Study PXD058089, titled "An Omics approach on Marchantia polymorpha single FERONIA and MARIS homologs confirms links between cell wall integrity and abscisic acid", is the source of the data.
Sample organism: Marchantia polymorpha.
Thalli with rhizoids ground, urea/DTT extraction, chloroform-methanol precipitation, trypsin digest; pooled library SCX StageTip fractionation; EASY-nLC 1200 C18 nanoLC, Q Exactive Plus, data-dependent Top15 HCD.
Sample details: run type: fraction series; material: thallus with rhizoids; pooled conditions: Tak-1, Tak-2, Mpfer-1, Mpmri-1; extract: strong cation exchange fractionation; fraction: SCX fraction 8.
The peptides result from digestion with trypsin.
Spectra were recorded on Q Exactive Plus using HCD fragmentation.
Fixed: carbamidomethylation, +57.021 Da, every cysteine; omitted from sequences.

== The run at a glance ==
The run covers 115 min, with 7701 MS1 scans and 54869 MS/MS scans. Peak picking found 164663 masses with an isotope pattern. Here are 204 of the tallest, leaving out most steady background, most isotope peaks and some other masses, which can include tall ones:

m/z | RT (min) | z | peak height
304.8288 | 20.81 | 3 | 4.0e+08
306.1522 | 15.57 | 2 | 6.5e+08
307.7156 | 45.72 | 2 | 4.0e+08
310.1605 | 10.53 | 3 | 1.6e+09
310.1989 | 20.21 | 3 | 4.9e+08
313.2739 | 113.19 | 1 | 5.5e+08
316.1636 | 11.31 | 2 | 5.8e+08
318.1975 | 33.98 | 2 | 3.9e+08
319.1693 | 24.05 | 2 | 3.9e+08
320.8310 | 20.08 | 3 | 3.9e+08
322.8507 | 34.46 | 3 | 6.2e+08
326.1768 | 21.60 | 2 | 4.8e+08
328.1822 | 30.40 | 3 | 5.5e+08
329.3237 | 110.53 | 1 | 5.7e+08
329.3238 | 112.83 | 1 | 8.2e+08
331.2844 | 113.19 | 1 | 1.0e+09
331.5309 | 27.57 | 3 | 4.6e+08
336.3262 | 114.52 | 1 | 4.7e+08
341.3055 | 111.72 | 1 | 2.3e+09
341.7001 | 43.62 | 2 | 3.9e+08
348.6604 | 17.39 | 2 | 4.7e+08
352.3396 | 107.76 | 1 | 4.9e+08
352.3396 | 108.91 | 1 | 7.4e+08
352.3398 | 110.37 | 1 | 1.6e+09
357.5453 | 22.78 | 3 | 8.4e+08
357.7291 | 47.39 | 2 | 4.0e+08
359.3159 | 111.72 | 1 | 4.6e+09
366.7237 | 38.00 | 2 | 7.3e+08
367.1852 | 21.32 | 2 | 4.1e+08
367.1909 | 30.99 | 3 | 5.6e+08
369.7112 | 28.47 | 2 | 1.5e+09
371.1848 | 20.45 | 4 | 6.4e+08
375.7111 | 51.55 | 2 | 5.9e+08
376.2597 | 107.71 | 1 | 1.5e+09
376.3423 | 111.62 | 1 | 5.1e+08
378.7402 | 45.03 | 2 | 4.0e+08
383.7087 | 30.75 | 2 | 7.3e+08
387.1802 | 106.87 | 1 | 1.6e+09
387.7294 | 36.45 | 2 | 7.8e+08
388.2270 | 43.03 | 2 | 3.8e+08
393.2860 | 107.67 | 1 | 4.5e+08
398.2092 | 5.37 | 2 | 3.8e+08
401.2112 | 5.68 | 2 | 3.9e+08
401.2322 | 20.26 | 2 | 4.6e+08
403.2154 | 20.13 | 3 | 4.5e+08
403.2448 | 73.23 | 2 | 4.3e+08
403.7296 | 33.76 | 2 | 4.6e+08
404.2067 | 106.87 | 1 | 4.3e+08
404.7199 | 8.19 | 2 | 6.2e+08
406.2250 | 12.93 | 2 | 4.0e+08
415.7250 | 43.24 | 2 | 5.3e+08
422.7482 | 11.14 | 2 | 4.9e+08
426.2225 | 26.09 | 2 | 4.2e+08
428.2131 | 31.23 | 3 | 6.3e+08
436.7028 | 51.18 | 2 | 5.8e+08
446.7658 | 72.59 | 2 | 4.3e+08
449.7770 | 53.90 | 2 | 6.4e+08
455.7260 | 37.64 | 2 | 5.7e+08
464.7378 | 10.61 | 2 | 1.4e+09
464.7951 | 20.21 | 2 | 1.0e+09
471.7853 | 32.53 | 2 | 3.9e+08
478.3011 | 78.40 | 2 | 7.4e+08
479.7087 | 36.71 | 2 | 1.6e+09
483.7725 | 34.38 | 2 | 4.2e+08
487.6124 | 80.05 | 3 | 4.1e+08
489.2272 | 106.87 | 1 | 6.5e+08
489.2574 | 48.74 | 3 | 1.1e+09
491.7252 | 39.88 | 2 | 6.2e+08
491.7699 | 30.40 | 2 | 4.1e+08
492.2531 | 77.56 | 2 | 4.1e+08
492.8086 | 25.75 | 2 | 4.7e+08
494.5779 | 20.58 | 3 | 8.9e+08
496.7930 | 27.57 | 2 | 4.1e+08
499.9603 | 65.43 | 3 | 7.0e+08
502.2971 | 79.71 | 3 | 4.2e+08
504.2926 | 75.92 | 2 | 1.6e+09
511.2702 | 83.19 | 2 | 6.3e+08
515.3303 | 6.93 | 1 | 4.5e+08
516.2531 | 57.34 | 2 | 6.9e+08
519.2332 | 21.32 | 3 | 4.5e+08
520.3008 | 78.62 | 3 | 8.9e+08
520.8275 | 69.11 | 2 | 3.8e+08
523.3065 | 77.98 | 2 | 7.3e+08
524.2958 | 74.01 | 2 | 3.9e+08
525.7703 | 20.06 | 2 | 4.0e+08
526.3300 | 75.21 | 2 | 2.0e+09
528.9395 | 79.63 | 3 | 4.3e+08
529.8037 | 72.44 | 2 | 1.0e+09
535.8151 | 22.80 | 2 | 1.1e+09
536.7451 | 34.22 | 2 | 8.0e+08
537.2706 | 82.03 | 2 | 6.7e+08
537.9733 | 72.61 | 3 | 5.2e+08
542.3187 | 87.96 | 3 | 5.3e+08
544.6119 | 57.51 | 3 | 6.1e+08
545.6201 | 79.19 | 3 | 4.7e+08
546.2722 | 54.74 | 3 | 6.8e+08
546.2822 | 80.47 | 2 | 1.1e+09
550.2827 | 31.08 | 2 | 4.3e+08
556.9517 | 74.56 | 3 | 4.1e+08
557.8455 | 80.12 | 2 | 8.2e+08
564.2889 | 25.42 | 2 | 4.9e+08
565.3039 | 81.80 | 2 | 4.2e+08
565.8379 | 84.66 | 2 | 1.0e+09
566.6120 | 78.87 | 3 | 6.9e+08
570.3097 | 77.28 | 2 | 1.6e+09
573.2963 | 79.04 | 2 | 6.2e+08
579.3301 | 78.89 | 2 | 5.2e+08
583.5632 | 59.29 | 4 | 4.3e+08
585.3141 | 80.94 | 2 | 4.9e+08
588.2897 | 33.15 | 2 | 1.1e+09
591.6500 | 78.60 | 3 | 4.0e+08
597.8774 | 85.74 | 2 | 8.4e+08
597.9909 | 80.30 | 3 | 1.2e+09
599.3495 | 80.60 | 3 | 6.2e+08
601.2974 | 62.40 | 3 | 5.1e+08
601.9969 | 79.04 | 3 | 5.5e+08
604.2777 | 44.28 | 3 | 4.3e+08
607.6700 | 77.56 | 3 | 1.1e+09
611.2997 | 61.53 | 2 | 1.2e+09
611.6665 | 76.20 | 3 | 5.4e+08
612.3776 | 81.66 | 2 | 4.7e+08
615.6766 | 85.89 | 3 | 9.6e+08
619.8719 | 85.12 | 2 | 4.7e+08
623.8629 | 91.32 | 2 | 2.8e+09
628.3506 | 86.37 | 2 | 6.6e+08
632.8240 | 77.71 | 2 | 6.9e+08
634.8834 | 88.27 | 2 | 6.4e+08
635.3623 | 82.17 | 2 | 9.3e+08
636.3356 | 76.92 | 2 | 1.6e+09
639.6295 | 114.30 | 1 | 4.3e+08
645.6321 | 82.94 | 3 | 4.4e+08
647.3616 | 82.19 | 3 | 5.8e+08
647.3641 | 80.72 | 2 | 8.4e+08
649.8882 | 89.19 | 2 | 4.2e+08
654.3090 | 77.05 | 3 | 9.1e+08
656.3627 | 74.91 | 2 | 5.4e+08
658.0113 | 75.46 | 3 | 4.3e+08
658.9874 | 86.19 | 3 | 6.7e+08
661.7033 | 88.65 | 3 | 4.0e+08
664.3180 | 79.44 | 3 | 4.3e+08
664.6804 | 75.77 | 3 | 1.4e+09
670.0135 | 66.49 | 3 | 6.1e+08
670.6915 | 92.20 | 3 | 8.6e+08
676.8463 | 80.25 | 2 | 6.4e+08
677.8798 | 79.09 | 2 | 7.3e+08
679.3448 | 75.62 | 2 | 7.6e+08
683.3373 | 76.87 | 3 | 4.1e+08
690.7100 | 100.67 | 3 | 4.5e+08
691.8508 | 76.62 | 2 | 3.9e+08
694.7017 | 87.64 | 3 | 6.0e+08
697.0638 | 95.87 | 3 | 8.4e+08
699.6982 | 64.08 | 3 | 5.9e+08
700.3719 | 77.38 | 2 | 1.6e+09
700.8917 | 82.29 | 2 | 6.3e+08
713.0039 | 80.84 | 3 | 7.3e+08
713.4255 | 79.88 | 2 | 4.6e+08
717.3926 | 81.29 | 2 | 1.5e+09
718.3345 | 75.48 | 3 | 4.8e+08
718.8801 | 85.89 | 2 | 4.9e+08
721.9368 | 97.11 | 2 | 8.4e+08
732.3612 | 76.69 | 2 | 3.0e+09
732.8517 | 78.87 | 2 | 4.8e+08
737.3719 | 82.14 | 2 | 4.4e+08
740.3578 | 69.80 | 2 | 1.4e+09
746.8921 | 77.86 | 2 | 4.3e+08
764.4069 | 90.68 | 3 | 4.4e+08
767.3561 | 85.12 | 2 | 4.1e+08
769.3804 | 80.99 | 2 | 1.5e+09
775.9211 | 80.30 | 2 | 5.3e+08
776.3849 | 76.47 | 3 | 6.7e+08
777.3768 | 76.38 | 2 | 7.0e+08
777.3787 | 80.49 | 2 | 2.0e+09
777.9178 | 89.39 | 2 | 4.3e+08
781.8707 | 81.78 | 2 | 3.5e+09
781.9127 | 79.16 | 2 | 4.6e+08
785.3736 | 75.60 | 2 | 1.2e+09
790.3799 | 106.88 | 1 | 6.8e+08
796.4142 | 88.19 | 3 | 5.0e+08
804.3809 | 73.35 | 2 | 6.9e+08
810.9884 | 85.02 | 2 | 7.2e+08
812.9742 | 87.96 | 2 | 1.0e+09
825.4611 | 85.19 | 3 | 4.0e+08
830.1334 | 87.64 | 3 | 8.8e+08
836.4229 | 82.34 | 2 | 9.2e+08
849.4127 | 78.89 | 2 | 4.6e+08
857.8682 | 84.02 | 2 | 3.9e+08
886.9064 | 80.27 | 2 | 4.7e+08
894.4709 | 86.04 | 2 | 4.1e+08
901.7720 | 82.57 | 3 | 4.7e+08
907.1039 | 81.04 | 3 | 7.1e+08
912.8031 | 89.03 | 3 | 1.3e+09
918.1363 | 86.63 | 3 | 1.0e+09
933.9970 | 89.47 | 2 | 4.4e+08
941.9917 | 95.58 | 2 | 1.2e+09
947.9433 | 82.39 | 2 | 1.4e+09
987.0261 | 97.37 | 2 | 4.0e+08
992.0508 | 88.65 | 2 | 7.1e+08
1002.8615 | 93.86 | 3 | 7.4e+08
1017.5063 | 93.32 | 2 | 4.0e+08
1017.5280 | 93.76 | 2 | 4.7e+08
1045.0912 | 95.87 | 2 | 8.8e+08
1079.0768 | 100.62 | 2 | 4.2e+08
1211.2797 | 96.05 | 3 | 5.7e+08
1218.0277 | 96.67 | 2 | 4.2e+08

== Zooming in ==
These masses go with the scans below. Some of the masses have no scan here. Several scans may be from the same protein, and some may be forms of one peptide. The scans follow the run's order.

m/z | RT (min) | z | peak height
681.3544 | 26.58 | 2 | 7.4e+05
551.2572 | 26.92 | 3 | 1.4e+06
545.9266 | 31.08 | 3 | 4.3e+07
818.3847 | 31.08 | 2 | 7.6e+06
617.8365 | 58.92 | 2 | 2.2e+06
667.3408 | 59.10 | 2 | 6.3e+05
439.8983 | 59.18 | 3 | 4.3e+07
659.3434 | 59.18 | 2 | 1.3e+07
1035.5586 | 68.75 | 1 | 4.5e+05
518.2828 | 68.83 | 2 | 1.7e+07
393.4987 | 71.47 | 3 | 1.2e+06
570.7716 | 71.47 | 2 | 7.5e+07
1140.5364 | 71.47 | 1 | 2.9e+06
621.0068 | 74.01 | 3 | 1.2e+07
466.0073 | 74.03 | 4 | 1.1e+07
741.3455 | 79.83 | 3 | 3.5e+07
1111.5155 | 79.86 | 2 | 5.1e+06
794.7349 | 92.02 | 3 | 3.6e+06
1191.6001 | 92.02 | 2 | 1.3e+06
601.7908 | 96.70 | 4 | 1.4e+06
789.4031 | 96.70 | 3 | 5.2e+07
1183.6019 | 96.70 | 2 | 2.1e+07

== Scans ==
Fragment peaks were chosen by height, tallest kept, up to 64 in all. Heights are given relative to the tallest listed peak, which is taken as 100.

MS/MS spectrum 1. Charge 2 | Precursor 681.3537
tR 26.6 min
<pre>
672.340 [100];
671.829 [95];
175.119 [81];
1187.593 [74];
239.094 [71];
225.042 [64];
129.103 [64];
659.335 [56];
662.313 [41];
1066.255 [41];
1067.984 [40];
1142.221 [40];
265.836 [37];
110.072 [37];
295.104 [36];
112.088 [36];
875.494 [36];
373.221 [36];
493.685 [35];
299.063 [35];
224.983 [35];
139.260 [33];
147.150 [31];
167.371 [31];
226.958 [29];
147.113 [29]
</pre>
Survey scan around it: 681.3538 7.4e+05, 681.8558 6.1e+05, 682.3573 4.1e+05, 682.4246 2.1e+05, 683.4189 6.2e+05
Sequences that fit: no reliable match

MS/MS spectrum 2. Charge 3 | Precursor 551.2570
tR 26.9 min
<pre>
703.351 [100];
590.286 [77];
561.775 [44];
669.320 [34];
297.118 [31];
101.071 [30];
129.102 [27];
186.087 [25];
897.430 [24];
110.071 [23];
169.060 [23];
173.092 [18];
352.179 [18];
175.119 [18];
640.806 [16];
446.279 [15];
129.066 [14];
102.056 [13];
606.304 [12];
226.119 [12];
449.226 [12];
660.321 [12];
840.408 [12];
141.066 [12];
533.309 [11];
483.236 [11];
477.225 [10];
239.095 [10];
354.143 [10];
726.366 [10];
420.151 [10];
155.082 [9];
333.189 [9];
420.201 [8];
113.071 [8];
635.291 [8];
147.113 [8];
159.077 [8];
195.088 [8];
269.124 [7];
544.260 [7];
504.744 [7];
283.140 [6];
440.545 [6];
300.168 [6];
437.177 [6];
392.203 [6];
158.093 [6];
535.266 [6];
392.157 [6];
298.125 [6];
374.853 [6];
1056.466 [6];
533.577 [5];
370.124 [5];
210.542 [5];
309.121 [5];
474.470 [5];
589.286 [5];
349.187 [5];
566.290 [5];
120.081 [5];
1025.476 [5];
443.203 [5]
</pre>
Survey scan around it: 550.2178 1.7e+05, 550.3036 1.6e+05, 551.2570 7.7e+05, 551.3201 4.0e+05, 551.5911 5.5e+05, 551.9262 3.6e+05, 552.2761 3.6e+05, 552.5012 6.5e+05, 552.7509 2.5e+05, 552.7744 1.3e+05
Sequences that fit: {"EGQGTGPQGHPAW(ox)SAR": 0.75}
From: Clp R domain-containing protein (AXG93_1467s1190, A0A176WK36), if the peptide is right
Peak labels:
- y1, 175.119
- y3, 333.189
- y4, 535.266
- y5, 606.304
- y6, 703.351
- y6++, 352.179
- y7, 840.408
- y8, 897.430
- y8++, 449.226
- y9, 1025.476
- y10++, 561.775
- y11++, 590.286
- y12++, 640.806
- y13++, 669.320
- y1-NH3, 158.093
- y13-H2O++, 660.321
- b2-H2O, 169.060
- b3-H2O, 297.118
- b4-H2O, 354.143
- a1, 102.056
- a2, 159.077
- int. GP, 155.082
- int. GQ, 186.087
- int. GH, 195.088
- int. PQ, 226.119
- int. GPQ, 283.140
- int. PQGH, 420.201
- imm. Q, 101.071
- imm. H, 110.071

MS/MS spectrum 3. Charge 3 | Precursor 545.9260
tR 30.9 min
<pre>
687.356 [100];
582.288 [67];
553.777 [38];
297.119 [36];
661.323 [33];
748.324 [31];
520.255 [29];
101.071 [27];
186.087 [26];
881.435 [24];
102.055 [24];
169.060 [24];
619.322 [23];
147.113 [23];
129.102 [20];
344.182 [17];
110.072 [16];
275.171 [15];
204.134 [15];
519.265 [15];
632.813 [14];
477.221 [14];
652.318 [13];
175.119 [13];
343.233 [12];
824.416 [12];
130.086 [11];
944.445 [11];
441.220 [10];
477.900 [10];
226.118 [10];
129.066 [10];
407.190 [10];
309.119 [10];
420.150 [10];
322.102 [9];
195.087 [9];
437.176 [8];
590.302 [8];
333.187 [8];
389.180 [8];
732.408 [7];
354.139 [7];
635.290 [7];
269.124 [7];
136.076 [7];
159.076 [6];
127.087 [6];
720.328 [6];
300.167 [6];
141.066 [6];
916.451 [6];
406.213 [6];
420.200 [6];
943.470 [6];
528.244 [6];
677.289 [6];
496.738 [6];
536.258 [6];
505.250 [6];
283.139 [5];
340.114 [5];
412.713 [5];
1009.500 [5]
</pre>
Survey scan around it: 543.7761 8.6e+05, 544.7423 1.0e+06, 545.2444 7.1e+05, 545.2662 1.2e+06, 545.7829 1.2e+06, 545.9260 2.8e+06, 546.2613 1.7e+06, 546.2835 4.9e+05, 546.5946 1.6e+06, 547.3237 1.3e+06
Sequences that fit: {"EGQGTGPQGHPAWSAR": 0.99}
From: Clp R domain-containing protein (AXG93_1467s1190, A0A176WK36)
Peak labels:
- y1, 175.119
- y3, 333.187
- y4, 519.265
- y5, 590.302
- y6, 687.356
- y6++, 344.182
- y7, 824.416
- y7++, 412.713
- y8, 881.435
- y8++, 441.220
- y9, 1009.500
- y9++, 505.250
- y10++, 553.777
- y11++, 582.288
- y12++, 632.813
- y13++, 661.323
- y9-NH3++, 496.738
- y13-H2O++, 652.318
- b2-H2O, 169.060
- b3-H2O, 297.119
- b4-H2O, 354.139
- a1, 102.055
- a2, 159.076
- int. GQ, 186.087
- int. GH, 195.087
- int. PQ, 226.118
- int. GPQ, 283.139
- int. PQGH, 420.200
- imm. Q, 101.071
- imm. H, 110.072

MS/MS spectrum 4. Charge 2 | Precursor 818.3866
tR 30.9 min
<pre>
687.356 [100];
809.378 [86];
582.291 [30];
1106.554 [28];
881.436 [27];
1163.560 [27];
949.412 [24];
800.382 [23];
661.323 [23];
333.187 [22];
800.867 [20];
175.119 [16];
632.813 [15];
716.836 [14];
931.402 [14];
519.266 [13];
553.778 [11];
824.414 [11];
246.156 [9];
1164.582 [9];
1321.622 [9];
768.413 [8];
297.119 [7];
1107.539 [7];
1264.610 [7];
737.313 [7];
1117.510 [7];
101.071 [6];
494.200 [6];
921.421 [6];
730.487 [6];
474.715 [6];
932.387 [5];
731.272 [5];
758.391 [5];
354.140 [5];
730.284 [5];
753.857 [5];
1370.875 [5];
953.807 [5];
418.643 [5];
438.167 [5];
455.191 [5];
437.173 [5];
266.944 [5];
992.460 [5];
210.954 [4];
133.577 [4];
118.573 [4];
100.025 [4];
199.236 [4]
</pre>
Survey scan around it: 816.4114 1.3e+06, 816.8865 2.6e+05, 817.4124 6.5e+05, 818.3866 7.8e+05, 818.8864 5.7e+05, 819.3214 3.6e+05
The same neutral mass as scan 3, in a different charge state and at about the same time. The peaks in common include scan 3's y4, y6, y7, y8, y10++, y11++, y12++ and y13++.
Sequences that fit: {"EGQGTGPQGHPAWSAR": 0.99}
From: Clp R domain-containing protein (AXG93_1467s1190, A0A176WK36)
Peak labels:
- y1, 175.119
- y2, 246.156
- y3, 333.187
- y4, 519.266
- y6, 687.356
- y7, 824.414
- y8, 881.436
- y10, 1106.554
- y10++, 553.778
- y11, 1163.560
- y11++, 582.291
- y12, 1264.610
- y12++, 632.813
- y13++, 661.323
- y15++, 753.857
- b10, 949.412
- b12, 1117.510
- y9-NH3, 992.460
- y14-NH3++, 716.836
- b3-H2O, 297.119
- b4-H2O, 354.140
- b5-H2O, 455.191
- b8-H2O, 737.313
- b10-H2O, 931.402
- b10-NH3, 932.387
- a10, 921.421
- precursor-H2O++, 809.378
- imm. Q, 101.071

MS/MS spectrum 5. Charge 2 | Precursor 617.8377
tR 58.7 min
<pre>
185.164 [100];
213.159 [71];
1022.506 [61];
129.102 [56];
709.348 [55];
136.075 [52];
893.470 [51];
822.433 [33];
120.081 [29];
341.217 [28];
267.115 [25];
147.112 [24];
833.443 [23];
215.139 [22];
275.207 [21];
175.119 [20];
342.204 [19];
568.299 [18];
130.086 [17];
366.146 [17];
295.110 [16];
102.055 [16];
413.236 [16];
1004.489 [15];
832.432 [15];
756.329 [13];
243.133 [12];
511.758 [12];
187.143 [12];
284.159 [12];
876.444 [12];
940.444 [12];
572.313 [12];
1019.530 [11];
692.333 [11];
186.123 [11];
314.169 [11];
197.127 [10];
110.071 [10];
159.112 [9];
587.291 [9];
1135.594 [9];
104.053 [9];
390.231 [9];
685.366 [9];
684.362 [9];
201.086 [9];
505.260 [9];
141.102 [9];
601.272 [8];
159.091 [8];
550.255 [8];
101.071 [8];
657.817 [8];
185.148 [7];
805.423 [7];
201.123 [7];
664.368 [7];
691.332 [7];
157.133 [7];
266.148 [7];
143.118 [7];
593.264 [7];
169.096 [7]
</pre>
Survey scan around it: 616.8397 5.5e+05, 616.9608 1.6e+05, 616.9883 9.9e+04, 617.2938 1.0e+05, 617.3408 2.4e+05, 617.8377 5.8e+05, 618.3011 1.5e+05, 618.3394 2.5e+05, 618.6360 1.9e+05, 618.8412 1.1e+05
Sequences that fit: {"VLEALGFDDKK": 0.99}
From: Clp R domain-containing protein (AXG93_1467s1190, A0A176WK36)
Peak labels:
- y1, 147.112
- y2, 275.207
- y3, 390.231
- y4, 505.260
- y6, 709.348
- y7, 822.433
- y8, 893.470
- y9, 1022.506
- y9++, 511.758
- y10, 1135.594
- y10++, 568.299
- b2, 213.159
- b3, 342.204
- b4, 413.236
- y1-H2O, 129.102
- y1-NH3, 130.086
- y6-H2O, 691.332
- y8-NH3, 876.444
- y9-H2O, 1004.489
- a2, 185.164
- int. EA, 201.086
- int. LE-CO, 215.139
- int. LE, 243.133
- int. LEA, 314.169
- imm. E, 102.055
- imm. F, 120.081

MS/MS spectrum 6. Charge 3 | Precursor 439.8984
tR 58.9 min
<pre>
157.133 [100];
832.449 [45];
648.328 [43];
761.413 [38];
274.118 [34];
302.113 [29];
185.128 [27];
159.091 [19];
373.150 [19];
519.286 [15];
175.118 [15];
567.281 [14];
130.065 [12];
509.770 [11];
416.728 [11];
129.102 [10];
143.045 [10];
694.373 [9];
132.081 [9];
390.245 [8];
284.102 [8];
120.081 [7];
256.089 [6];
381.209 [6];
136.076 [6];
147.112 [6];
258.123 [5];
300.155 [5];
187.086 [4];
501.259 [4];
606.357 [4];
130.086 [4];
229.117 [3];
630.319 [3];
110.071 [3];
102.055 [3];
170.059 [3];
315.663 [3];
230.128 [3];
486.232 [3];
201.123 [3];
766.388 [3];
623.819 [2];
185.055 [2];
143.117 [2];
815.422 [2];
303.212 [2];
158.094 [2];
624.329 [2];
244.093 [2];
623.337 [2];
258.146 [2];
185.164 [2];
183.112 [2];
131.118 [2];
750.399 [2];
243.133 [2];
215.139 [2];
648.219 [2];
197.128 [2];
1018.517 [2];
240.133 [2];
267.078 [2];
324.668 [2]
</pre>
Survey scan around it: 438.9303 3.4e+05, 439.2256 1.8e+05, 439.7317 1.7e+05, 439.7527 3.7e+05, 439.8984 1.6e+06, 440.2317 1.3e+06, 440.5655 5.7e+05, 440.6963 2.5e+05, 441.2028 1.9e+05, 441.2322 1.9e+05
Sequences that fit: {"ALDWAIEESKR": 0.99}
From: Clp R domain-containing protein (AXG93_1467s1190, A0A176WK36)
Peak labels:
- y1, 175.118
- y2, 303.212
- y3, 390.245
- y4, 519.286
- y5, 648.328
- y5++, 324.668
- y6, 761.413
- y6++, 381.209
- y7, 832.449
- y7++, 416.728
- y8++, 509.770
- y9++, 567.281
- y10++, 623.819
- b2, 185.128
- b3, 300.155
- b4, 486.232
- y1-NH3, 158.094
- y5-H2O, 630.319
- y5-H2O++, 315.663
- y7-NH3, 815.422
- y8-NH3++, 501.259
- a2, 157.133
- int. LD-CO, 201.123
- int. IE-CO, 215.139
- int. LD, 229.117
- int. WA-CO, 230.128
- int. IE, 243.133
- int. WA, 258.123
- int. DW-CO, 274.118
- int. DW, 302.113
- int. DWA, 373.150
- imm. E, 102.055
- imm. W, 159.091

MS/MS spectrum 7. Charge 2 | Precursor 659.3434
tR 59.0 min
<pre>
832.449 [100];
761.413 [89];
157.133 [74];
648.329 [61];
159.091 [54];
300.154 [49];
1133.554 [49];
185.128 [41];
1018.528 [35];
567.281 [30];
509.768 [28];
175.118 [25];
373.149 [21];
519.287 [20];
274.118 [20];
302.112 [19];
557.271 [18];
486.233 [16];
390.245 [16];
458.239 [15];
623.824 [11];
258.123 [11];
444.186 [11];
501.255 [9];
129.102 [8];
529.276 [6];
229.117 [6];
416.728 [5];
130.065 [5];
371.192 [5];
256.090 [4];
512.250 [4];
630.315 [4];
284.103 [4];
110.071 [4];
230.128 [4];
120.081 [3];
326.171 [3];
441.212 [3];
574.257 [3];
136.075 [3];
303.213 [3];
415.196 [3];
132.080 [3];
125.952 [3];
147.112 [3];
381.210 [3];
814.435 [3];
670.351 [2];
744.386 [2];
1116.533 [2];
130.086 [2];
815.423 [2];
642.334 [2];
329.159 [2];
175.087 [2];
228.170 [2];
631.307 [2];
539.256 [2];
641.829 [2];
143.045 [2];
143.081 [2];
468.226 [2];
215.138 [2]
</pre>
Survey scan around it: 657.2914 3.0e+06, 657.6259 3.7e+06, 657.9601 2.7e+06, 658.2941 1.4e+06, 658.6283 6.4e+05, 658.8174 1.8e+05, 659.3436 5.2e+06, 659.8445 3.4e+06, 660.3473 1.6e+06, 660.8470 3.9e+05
The same neutral mass as scan 6, at another charge and at about the same time. The peaks in common include scan 6's y5, y6, y6++, y7, y7++, y8++, y9++ and y10++.
Sequences that fit: {"ALDWAIEESKR": 0.99}
From: Clp R domain-containing protein (AXG93_1467s1190, A0A176WK36)
Peak labels:
- y1, 175.118
- y2, 303.213
- y3, 390.245
- y4, 519.287
- y5, 648.329
- y6, 761.413
- y6++, 381.210
- y7, 832.449
- y7++, 416.728
- y8, 1018.528
- y8++, 509.768
- y9, 1133.554
- y9++, 567.281
- y10++, 623.824
- b2, 185.128
- b3, 300.154
- b4, 486.233
- b5, 557.271
- b6, 670.351
- y5-H2O, 630.315
- y5-NH3, 631.307
- y6-NH3, 744.386
- y7-H2O, 814.435
- y7-NH3, 815.423
- y8-NH3++, 501.255
- y9-NH3, 1116.533
- b4-H2O, 468.226
- b5-H2O, 539.256
- a2, 157.133
- a4, 458.239
- a5, 529.276
- int. LD, 229.117
- int. WA-CO, 230.128
- int. WA, 258.123
- int. DW-CO, 274.118
- int. DW, 302.112
- int. DWA, 373.149
- int. LDW, 415.196
- imm. W, 159.091

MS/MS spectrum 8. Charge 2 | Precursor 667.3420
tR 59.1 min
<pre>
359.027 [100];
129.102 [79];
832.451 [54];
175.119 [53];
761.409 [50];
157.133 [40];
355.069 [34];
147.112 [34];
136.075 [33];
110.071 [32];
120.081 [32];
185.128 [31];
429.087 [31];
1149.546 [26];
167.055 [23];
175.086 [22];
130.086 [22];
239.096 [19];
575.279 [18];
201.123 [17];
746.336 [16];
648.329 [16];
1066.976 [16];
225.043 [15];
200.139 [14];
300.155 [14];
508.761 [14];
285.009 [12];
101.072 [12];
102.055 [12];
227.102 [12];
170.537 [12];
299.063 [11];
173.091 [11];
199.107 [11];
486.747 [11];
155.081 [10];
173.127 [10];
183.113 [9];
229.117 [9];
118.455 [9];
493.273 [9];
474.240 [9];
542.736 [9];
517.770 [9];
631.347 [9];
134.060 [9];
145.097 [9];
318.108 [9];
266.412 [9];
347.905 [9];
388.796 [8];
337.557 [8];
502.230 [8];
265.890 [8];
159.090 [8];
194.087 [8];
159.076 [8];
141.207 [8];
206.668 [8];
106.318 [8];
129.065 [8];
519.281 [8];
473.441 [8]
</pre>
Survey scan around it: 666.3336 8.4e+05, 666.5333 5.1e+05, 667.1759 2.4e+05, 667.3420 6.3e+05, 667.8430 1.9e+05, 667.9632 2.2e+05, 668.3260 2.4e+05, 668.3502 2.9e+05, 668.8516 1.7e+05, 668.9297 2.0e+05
Relative to scan 6, this peptide measures about 16.00 Da heavier. The peaks in common include that scan's b2, b3, y1, y4, y5, y6 and y7. Shifted by that mass, divided by the ion's charge: scan 6's b4 to 502.230, y8++ to 517.770, y9++ to 575.279.
Sequences that fit: {"ALDW(ox)AIEESKR": 0.90}
From: Clp R domain-containing protein (AXG93_1467s1190, A0A176WK36)
Peak labels:
- y1, 175.119
- y4, 519.281
- y5, 648.329
- y6, 761.409
- y7, 832.451
- y8++, 517.770
- y9, 1149.546
- y9++, 575.279
- b2, 185.128
- b3, 300.155
- b4, 502.230
- y8-H2O++, 508.761
- a2, 157.133
- imm. E, 102.055
- imm. W, 159.090

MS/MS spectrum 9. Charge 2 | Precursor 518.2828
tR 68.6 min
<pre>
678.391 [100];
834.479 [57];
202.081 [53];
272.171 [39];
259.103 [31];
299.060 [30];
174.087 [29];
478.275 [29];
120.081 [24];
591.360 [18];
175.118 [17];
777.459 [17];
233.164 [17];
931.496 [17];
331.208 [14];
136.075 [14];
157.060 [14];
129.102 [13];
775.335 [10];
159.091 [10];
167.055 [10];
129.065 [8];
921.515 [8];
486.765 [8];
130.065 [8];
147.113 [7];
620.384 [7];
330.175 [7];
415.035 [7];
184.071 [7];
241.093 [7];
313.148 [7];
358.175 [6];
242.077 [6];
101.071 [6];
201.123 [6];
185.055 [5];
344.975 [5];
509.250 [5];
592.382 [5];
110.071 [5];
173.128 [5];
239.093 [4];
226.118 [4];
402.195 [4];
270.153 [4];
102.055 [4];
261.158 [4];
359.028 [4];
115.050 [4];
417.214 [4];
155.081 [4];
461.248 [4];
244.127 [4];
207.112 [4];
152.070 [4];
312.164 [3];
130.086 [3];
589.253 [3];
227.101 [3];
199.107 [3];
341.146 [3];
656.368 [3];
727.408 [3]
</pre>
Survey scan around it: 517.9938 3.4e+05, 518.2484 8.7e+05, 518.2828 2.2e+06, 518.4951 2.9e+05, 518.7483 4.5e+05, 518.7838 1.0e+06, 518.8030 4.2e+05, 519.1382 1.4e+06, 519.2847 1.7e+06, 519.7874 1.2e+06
Sequences that fit: {"NSGVSLFGVR": 0.99}
From: Clp R domain-containing protein (AXG93_1467s1190, A0A176WK36)
Peak labels:
- y1, 175.118
- y3, 331.208
- y4, 478.275
- y5, 591.360
- y6, 678.391
- y7, 777.459
- y8, 834.479
- y9, 921.515
- b2, 202.081
- b3, 259.103
- b4, 358.175
- y4-NH3, 461.248
- b2-H2O, 184.071
- b2-NH3, 185.055
- b3-H2O, 241.093
- b3-NH3, 242.077
- b4-NH3, 341.146
- a2, 174.087
- a4, 330.175
- int. SL-CO, 173.128
- int. SL, 201.123
- int. SGV-H2O, 226.118
- int. LF-CO, 233.164
- int. SGV, 244.127
- int. LF, 261.158
- imm. F, 120.081

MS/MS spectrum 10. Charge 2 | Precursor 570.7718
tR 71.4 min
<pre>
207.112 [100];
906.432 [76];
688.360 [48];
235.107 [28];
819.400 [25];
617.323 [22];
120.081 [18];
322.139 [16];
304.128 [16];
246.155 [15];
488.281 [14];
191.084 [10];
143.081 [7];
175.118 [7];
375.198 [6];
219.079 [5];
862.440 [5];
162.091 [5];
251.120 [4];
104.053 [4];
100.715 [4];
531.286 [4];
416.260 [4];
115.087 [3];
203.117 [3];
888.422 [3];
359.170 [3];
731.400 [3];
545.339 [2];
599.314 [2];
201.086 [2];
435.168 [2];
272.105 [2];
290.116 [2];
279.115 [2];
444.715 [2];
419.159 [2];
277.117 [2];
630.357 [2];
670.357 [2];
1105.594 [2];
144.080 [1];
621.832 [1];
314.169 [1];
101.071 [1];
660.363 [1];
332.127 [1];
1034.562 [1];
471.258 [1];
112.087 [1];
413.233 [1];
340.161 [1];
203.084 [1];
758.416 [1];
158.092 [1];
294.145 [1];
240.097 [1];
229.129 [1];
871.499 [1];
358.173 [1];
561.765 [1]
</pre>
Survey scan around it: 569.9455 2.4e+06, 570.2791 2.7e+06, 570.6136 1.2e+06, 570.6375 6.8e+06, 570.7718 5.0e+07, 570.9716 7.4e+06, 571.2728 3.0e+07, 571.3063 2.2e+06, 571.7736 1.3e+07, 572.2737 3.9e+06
Sequences that fit: {"SFSMAELEAR": 0.99}
From: Clp R domain-containing protein (AXG93_1467s1190, A0A176WK36)
Peak labels:
- y1, 175.118
- y2, 246.155
- y3, 375.198
- y4, 488.281
- y5, 617.323
- y6, 688.360
- y7, 819.400
- y8, 906.432
- b2, 235.107
- b3, 322.139
- y1-NH3, 158.092
- y2-NH3, 229.129
- y3-NH3, 358.173
- y4-NH3, 471.258
- y5-H2O, 599.314
- y8-H2O, 888.422
- y8-H2O++, 444.715
- b3-H2O, 304.128
- b4-H2O, 435.168
- a2, 207.112
- a3, 294.145
- precursor-H2O++, 561.765
- int. SM-CO, 191.084
- int. AE, 201.086
- int. MA, 203.084
- int. SM, 219.079
- int. SMA-H2O, 272.105
- int. SMA, 290.116
- int. AEL, 314.169
- int. MAE, 332.127
- int. SMAE, 419.159
- imm. M, 104.053
- imm. R-NH3, 112.087
- imm. F, 120.081

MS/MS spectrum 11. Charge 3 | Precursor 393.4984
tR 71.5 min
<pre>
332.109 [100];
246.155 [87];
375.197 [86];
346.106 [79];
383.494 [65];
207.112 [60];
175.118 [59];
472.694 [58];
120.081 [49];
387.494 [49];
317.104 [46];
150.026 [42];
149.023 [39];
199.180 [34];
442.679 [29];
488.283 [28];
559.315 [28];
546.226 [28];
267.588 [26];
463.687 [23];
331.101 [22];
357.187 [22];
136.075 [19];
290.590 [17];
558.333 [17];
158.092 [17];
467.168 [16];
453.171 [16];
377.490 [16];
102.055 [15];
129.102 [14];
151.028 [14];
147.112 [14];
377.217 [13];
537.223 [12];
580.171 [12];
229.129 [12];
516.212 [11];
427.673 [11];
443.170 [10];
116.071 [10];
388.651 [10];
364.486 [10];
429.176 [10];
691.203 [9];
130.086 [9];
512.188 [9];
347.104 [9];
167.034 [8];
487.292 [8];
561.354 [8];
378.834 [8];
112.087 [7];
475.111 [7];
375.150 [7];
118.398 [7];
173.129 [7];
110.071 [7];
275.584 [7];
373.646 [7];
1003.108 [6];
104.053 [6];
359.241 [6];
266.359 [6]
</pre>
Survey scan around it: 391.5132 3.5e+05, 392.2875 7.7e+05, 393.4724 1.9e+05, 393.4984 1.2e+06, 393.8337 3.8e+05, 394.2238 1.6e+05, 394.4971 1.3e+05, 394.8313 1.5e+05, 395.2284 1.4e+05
Relative to scan 10, the neutral mass is about 37.94 Da heavier. Recurring here: that scan's y1, y2, y3 and y4.
Sequences that fit: {"SFSMAELEAR + a calcium ion in place of two protons (+37.947 Da) (site open)": 0.90}
From: Clp R domain-containing protein (AXG93_1467s1190, A0A176WK36)
Peak labels:
- y1, 175.118
- y2, 246.155
- y3, 375.197
- y4, 488.283
- y7++, 429.176
- y8++, 472.694
- y9++, 546.226
- y9+++, 364.486
- b6, 691.203
- y1-NH3, 158.092
- y2-NH3, 229.129
- y3-H2O, 357.187
- y8-H2O++, 463.687
- y9-H2O++, 537.223
- a2, 207.112
- precursor-H2O+++, 387.494
- imm. E, 102.055
- imm. M, 104.053
- imm. R-NH3, 112.087
- imm. F, 120.081

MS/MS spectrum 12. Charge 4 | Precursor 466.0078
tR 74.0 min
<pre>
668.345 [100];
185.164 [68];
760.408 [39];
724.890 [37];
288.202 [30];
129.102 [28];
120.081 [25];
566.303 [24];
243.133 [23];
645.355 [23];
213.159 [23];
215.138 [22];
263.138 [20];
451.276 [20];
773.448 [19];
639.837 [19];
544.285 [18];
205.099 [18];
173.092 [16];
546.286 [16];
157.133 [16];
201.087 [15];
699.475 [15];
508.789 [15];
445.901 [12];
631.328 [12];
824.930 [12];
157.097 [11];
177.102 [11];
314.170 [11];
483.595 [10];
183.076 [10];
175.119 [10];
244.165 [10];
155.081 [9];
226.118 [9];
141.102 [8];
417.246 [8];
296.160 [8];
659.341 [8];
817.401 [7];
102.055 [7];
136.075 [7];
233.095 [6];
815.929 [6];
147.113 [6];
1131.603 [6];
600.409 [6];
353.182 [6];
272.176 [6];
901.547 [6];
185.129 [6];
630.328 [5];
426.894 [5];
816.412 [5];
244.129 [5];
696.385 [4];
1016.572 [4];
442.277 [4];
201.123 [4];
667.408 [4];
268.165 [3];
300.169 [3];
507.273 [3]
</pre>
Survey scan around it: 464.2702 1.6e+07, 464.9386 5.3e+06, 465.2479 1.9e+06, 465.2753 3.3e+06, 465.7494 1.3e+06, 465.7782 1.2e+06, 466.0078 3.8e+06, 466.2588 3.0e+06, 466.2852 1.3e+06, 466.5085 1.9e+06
Compared with scan 5, this peptide measures about 626.34 Da heavier. Shared peaks include that scan's b2. Moved by the same mass, divided by the ion's charge: scan 5's y1 to 773.448 (y6 here), y2 to 901.547 (y7 here), y3 to 1016.572 (y8 here), y4 to 1131.603 (y9 here), y9++ to 824.930 (y14++ here).
Sequences that fit: {"VLEALGFDDKKVEEIR": 0.99}
From: Clp R domain-containing protein (AXG93_1467s1190, A0A176WK36)
Peak labels:
- y1, 175.119
- y2, 288.202
- y3, 417.246
- y4, 546.286
- y5, 645.355
- y6, 773.448
- y7, 901.547
- y7++, 451.276
- y8, 1016.572
- y8++, 508.789
- y9, 1131.603
- y9++, 566.303
- y10++, 639.837
- y10+++, 426.894
- y11++, 668.345
- y11+++, 445.901
- y12++, 724.890
- y12+++, 483.595
- y13++, 760.408
- y13+++, 507.273
- y14++, 824.930
- b2, 213.159
- y10-NH3++, 631.328
- y11-H2O++, 659.341
- y14-H2O++, 815.929
- y14-NH3++, 816.412
- a2, 185.164
- int. AL-CO, 157.133
- int. EA-CO, 173.092
- int. EA-H2O, 183.076
- int. AL, 185.129
- int. EA, 201.087
- int. LE-CO, 215.138
- int. LE, 243.133
- int. DK, 244.129
- int. LEA-H2O, 296.160
- int. LEA, 314.170
- imm. E, 102.055
- imm. F, 120.081

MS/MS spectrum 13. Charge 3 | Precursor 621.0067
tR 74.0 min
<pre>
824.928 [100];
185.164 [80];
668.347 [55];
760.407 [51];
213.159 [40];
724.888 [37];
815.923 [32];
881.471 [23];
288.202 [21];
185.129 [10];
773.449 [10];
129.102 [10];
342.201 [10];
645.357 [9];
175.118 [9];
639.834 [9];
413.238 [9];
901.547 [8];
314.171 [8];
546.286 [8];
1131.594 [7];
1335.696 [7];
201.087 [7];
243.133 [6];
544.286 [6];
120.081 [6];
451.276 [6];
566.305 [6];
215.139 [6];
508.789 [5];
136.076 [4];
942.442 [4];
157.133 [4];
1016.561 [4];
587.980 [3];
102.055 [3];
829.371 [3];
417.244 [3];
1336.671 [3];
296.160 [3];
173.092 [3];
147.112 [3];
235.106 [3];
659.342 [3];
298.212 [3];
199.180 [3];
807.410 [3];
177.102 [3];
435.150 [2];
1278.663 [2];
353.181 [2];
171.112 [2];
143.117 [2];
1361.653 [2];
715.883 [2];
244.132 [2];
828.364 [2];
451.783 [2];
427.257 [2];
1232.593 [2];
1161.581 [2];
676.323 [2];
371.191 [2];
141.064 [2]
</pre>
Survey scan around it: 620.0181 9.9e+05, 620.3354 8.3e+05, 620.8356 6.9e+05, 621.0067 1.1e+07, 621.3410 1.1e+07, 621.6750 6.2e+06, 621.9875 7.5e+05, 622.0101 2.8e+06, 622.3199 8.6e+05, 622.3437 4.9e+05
Same neutral mass as scan 12, at another charge and at about the same time. Shared peaks include that scan's y8++, y9, y9++, y10++, y11++, y12++, y13++ and y14++.
Sequences that fit: {"VLEALGFDDKKVEEIR": 0.99}
From: Clp R domain-containing protein (AXG93_1467s1190, A0A176WK36)
Peak labels:
- y1, 175.118
- y2, 288.202
- y3, 417.244
- y4, 546.286
- y5, 645.357
- y6, 773.449
- y7, 901.547
- y7++, 451.276
- y8, 1016.561
- y8++, 508.789
- y9, 1131.594
- y9++, 566.305
- y10, 1278.663
- y10++, 639.834
- y11, 1335.696
- y11++, 668.347
- y12++, 724.888
- y13++, 760.407
- y14++, 824.928
- y15++, 881.471
- y15+++, 587.980
- b2, 213.159
- b3, 342.201
- b4, 413.238
- y11-H2O++, 659.342
- y12-H2O++, 715.883
- y14-H2O++, 815.923
- a2, 185.164
- int. LG-CO, 143.117
- int. AL-CO, 157.133
- int. LG, 171.112
- int. EA-CO, 173.092
- int. AL, 185.129
- int. EA, 201.087
- int. LE-CO, 215.139
- int. LE, 243.133
- int. LEA-H2O, 296.160
- int. LEA, 314.171
- int. EALG, 371.191
- int. GFDD, 435.150
- imm. E, 102.055
- imm. F, 120.081

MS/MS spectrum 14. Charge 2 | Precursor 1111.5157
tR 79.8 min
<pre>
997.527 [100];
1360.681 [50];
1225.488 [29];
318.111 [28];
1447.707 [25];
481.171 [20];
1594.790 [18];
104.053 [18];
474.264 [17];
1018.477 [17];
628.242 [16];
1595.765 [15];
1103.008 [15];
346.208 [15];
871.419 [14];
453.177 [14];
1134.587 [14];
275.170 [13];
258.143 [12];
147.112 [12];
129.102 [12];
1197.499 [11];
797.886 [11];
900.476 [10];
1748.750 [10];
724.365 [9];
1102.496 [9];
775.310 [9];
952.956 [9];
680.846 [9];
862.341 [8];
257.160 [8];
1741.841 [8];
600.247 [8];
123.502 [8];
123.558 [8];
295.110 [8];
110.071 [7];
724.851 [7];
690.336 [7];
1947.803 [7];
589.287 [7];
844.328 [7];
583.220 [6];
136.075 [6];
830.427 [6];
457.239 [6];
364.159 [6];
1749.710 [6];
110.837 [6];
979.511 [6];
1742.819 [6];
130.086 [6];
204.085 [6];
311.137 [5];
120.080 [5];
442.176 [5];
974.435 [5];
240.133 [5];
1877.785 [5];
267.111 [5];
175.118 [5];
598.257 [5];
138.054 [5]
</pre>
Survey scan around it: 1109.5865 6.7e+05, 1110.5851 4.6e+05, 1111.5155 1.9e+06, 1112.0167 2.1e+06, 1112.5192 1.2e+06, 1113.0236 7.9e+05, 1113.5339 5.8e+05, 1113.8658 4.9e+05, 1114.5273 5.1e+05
Sequences that fit: {"ADMYFFSPEHPPLTDQAQK": 0.99}
From: Clp R domain-containing protein (AXG93_1467s1190, A0A176WK36)
Peak labels:
- y1, 147.112
- y2, 275.170
- y3, 346.208
- y4, 474.264
- y5, 589.287
- y6, 690.336
- y8, 900.476
- y9, 997.527
- y10, 1134.587
- y12, 1360.681
- y12++, 680.846
- y13, 1447.707
- y13++, 724.365
- y14, 1594.790
- y14++, 797.886
- y15, 1741.841
- y15++, 871.419
- y16++, 952.956
- y17++, 1018.477
- b3, 318.111
- b4, 481.171
- b5, 628.242
- b6, 775.310
- b7, 862.341
- b10, 1225.488
- b15, 1748.750
- b17++, 974.435
- y1-H2O, 129.102
- y1-NH3, 130.086
- y2-H2O, 257.160
- y2-NH3, 258.143
- y4-NH3, 457.239
- y9-H2O, 979.511
- b7-H2O, 844.328
- a4, 453.177
- a5, 600.247
- a10, 1197.499
- precursor-H2O++, 1102.496
- precursor-NH3++, 1103.008
- int. MY, 295.110
- int. YF, 311.137
- int. PEH, 364.159
- int. MYF, 442.176
- imm. M, 104.053
- imm. H, 110.071
- imm. F, 120.080
- imm. Y, 136.075

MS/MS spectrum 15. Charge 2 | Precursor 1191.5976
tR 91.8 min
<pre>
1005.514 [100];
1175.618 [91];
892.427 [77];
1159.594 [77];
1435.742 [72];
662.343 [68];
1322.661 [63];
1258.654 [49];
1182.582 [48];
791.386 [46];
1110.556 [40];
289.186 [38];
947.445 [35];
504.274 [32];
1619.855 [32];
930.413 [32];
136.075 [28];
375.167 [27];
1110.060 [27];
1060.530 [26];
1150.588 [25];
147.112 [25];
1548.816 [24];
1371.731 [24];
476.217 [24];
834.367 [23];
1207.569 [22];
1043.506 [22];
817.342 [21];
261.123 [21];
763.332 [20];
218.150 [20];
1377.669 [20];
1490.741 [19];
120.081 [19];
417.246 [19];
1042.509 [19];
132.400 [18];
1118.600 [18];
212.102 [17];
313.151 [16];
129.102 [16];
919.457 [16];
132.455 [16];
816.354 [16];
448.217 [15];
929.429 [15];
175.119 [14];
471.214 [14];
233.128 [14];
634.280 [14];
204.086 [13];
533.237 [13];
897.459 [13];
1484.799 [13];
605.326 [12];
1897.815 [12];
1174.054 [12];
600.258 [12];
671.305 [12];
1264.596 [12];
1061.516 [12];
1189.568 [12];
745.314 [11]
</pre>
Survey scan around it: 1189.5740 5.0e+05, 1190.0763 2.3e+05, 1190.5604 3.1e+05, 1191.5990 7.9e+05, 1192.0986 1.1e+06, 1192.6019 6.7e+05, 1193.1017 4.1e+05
Sequences that fit: {"YPNTGTEALLM(ox)GILTEGTSQAAK": 0.99}
From: Clp R domain-containing protein (AXG93_1467s1190, A0A176WK36)
Peak labels:
- y1, 147.112
- y2, 218.150
- y3, 289.186
- y4, 417.246
- y5, 504.274
- y6, 605.326
- y7, 662.343
- y8, 791.386
- y9, 892.427
- y10, 1005.514
- y11, 1118.600
- y12, 1175.618
- y13, 1322.661
- y14, 1435.742
- y15, 1548.816
- y16, 1619.855
- y22++, 1110.060
- b2, 261.123
- b3, 375.167
- b4, 476.217
- b5, 533.237
- b6, 634.280
- b7, 763.332
- b8, 834.367
- b9, 947.445
- b10, 1060.530
- b11, 1207.569
- b12, 1264.596
- b13, 1377.669
- b14, 1490.741
- y1-H2O, 129.102
- y13-CH4SO, 1258.654
- b7-H2O, 745.314
- b8-H2O, 816.354
- b8-NH3, 817.342
- b9-H2O, 929.429
- b9-NH3, 930.413
- b10-H2O, 1042.509
- b10-NH3, 1043.506
- b11-H2O, 1189.568
- a2, 233.128
- a4, 448.217
- precursor-CH4SO++, 1159.594
- precursor-H2O++, 1182.582
- int. PN, 212.102
- int. PNT, 313.151
- int. PNTGTE, 600.258
- imm. Y, 136.075
- y22++ 13C, 1110.556

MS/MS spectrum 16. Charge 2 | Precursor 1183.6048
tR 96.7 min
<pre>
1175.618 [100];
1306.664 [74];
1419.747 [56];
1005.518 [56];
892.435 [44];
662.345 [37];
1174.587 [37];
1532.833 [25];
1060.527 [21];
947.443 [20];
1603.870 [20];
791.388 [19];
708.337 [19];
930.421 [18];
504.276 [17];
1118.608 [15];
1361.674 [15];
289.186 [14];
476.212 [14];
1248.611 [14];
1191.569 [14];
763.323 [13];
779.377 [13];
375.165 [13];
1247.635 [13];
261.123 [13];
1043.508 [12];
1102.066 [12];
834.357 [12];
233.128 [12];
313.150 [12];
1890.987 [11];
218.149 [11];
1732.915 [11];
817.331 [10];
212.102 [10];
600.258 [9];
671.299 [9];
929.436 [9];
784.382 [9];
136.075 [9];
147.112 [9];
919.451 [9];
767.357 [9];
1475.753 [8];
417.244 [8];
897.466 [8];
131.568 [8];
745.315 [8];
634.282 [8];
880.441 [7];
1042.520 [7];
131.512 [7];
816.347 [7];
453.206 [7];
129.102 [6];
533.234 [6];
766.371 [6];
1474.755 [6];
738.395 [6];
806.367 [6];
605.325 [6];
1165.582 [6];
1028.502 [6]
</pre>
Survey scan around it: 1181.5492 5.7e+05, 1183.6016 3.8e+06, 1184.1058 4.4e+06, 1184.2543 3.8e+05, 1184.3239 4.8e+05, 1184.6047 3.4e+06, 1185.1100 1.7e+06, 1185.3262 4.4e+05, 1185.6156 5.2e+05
Compared with scan 15, this peptide measures about 15.99 Da lighter. The peaks in common include that scan's y5, y6, y7, y8, y9, y10, y11 and y12. Moved by the same mass: that scan's b11 to 1191.569, b13 to 1361.674, b14 to 1474.755, y13 to 1306.664, y14 to 1419.747.
Sequences that fit: {"YPNTGTEALLMGILTEGTSQAAK": 0.99}
From: Clp R domain-containing protein (AXG93_1467s1190, A0A176WK36)
Peak labels:
- y1, 147.112
- y2, 218.149
- y3, 289.186
- y4, 417.244
- y5, 504.276
- y6, 605.325
- y7, 662.345
- y8, 791.388
- y9, 892.435
- y10, 1005.518
- y11, 1118.608
- y12, 1175.618
- y13, 1306.664
- y14, 1419.747
- y15, 1532.833
- y16, 1603.870
- y17, 1732.915
- y19, 1890.987
- y22++, 1102.066
- b2, 261.123
- b3, 375.165
- b4, 476.212
- b5, 533.234
- b6, 634.282
- b7, 763.323
- b8, 834.357
- b9, 947.443
- b10, 1060.527
- b11, 1191.569
- b13, 1361.674
- b14, 1474.755
- y1-H2O, 129.102
- b7-H2O, 745.315
- b8-H2O, 816.347
- b8-NH3, 817.331
- b9-H2O, 929.436
- b9-NH3, 930.421
- b10-H2O, 1042.520
- b10-NH3, 1043.508
- a2, 233.128
- a8, 806.367
- a9, 919.451
- precursor-H2O++, 1174.587
- int. PN, 212.102
- int. PNT, 313.150
- int. PNTGTE, 600.258
- imm. Y, 136.075
- b14 13C, 1475.753

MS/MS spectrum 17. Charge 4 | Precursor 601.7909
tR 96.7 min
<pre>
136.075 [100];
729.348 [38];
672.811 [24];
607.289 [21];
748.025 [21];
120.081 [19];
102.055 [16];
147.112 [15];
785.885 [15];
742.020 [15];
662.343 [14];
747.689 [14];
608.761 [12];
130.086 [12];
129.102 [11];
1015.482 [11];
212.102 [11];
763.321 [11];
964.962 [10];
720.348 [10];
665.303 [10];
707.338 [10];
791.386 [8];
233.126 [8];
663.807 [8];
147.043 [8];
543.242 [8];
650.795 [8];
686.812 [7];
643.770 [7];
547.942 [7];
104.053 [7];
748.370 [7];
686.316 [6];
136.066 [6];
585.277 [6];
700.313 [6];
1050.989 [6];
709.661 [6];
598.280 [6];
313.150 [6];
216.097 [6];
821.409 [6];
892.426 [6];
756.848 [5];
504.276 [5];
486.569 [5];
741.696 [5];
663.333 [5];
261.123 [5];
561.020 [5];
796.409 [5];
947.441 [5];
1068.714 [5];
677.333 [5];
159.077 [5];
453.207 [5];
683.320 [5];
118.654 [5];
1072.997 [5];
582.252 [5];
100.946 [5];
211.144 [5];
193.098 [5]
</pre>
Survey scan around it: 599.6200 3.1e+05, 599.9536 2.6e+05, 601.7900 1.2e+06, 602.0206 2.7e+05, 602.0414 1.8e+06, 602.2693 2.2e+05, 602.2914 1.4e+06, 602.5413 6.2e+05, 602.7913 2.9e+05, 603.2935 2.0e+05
Sequences that fit: no peptide assigned

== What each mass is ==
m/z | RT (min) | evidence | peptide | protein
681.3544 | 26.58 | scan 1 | not assigned | -
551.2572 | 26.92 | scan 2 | EGQGTGPQGHPAW(ox)SAR (uncertain) | Clp R domain-containing protein (A0A176WK36), if the peptide is right
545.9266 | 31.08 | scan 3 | EGQGTGPQGHPAWSAR | Clp R domain-containing protein (A0A176WK36)
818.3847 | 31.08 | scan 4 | EGQGTGPQGHPAWSAR | Clp R domain-containing protein (A0A176WK36)
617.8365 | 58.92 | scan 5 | VLEALGFDDKK | Clp R domain-containing protein (A0A176WK36)
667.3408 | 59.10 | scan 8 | ALDW(ox)AIEESKR | Clp R domain-containing protein (A0A176WK36)
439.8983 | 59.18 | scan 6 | ALDWAIEESKR | Clp R domain-containing protein (A0A176WK36)
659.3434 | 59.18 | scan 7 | ALDWAIEESKR | Clp R domain-containing protein (A0A176WK36)
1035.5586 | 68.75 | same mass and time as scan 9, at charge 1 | NSGVSLFGVR | Clp R domain-containing protein (A0A176WK36)
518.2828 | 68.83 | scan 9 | NSGVSLFGVR | Clp R domain-containing protein (A0A176WK36)
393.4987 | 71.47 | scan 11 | SFSMAELEAR with a calcium ion in place of two protons (+37.947 Da); the site is not settled | Clp R domain-containing protein (A0A176WK36)
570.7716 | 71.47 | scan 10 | SFSMAELEAR | Clp R domain-containing protein (A0A176WK36)
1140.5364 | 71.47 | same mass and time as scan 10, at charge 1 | SFSMAELEAR | Clp R domain-containing protein (A0A176WK36)
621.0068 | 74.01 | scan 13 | VLEALGFDDKKVEEIR | Clp R domain-containing protein (A0A176WK36)
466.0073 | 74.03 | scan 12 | VLEALGFDDKKVEEIR | Clp R domain-containing protein (A0A176WK36)
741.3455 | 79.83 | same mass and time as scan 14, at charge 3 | ADMYFFSPEHPPLTDQAQK | Clp R domain-containing protein (A0A176WK36)
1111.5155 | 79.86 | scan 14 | ADMYFFSPEHPPLTDQAQK | Clp R domain-containing protein (A0A176WK36)
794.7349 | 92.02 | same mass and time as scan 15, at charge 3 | YPNTGTEALLM(ox)GILTEGTSQAAK | Clp R domain-containing protein (A0A176WK36)
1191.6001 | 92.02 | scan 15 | YPNTGTEALLM(ox)GILTEGTSQAAK | Clp R domain-containing protein (A0A176WK36)
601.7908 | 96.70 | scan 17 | not assigned | -
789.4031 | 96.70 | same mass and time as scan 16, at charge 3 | YPNTGTEALLMGILTEGTSQAAK | Clp R domain-containing protein (A0A176WK36)
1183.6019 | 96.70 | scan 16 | YPNTGTEALLMGILTEGTSQAAK | Clp R domain-containing protein (A0A176WK36)

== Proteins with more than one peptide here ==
- Scans 3, 4, 5, 6, 7, 8, 9, 10, 11, 12, 13, 14, 15 and 16: 8 peptides of Clp R domain-containing protein (AXG93_1467s1190, A0A176WK36). These scans cover residues 94-109, 113-122, 126-148, 152-161, 171-200 and 227-242 of its 251 residues. Scan 2 may belong here too.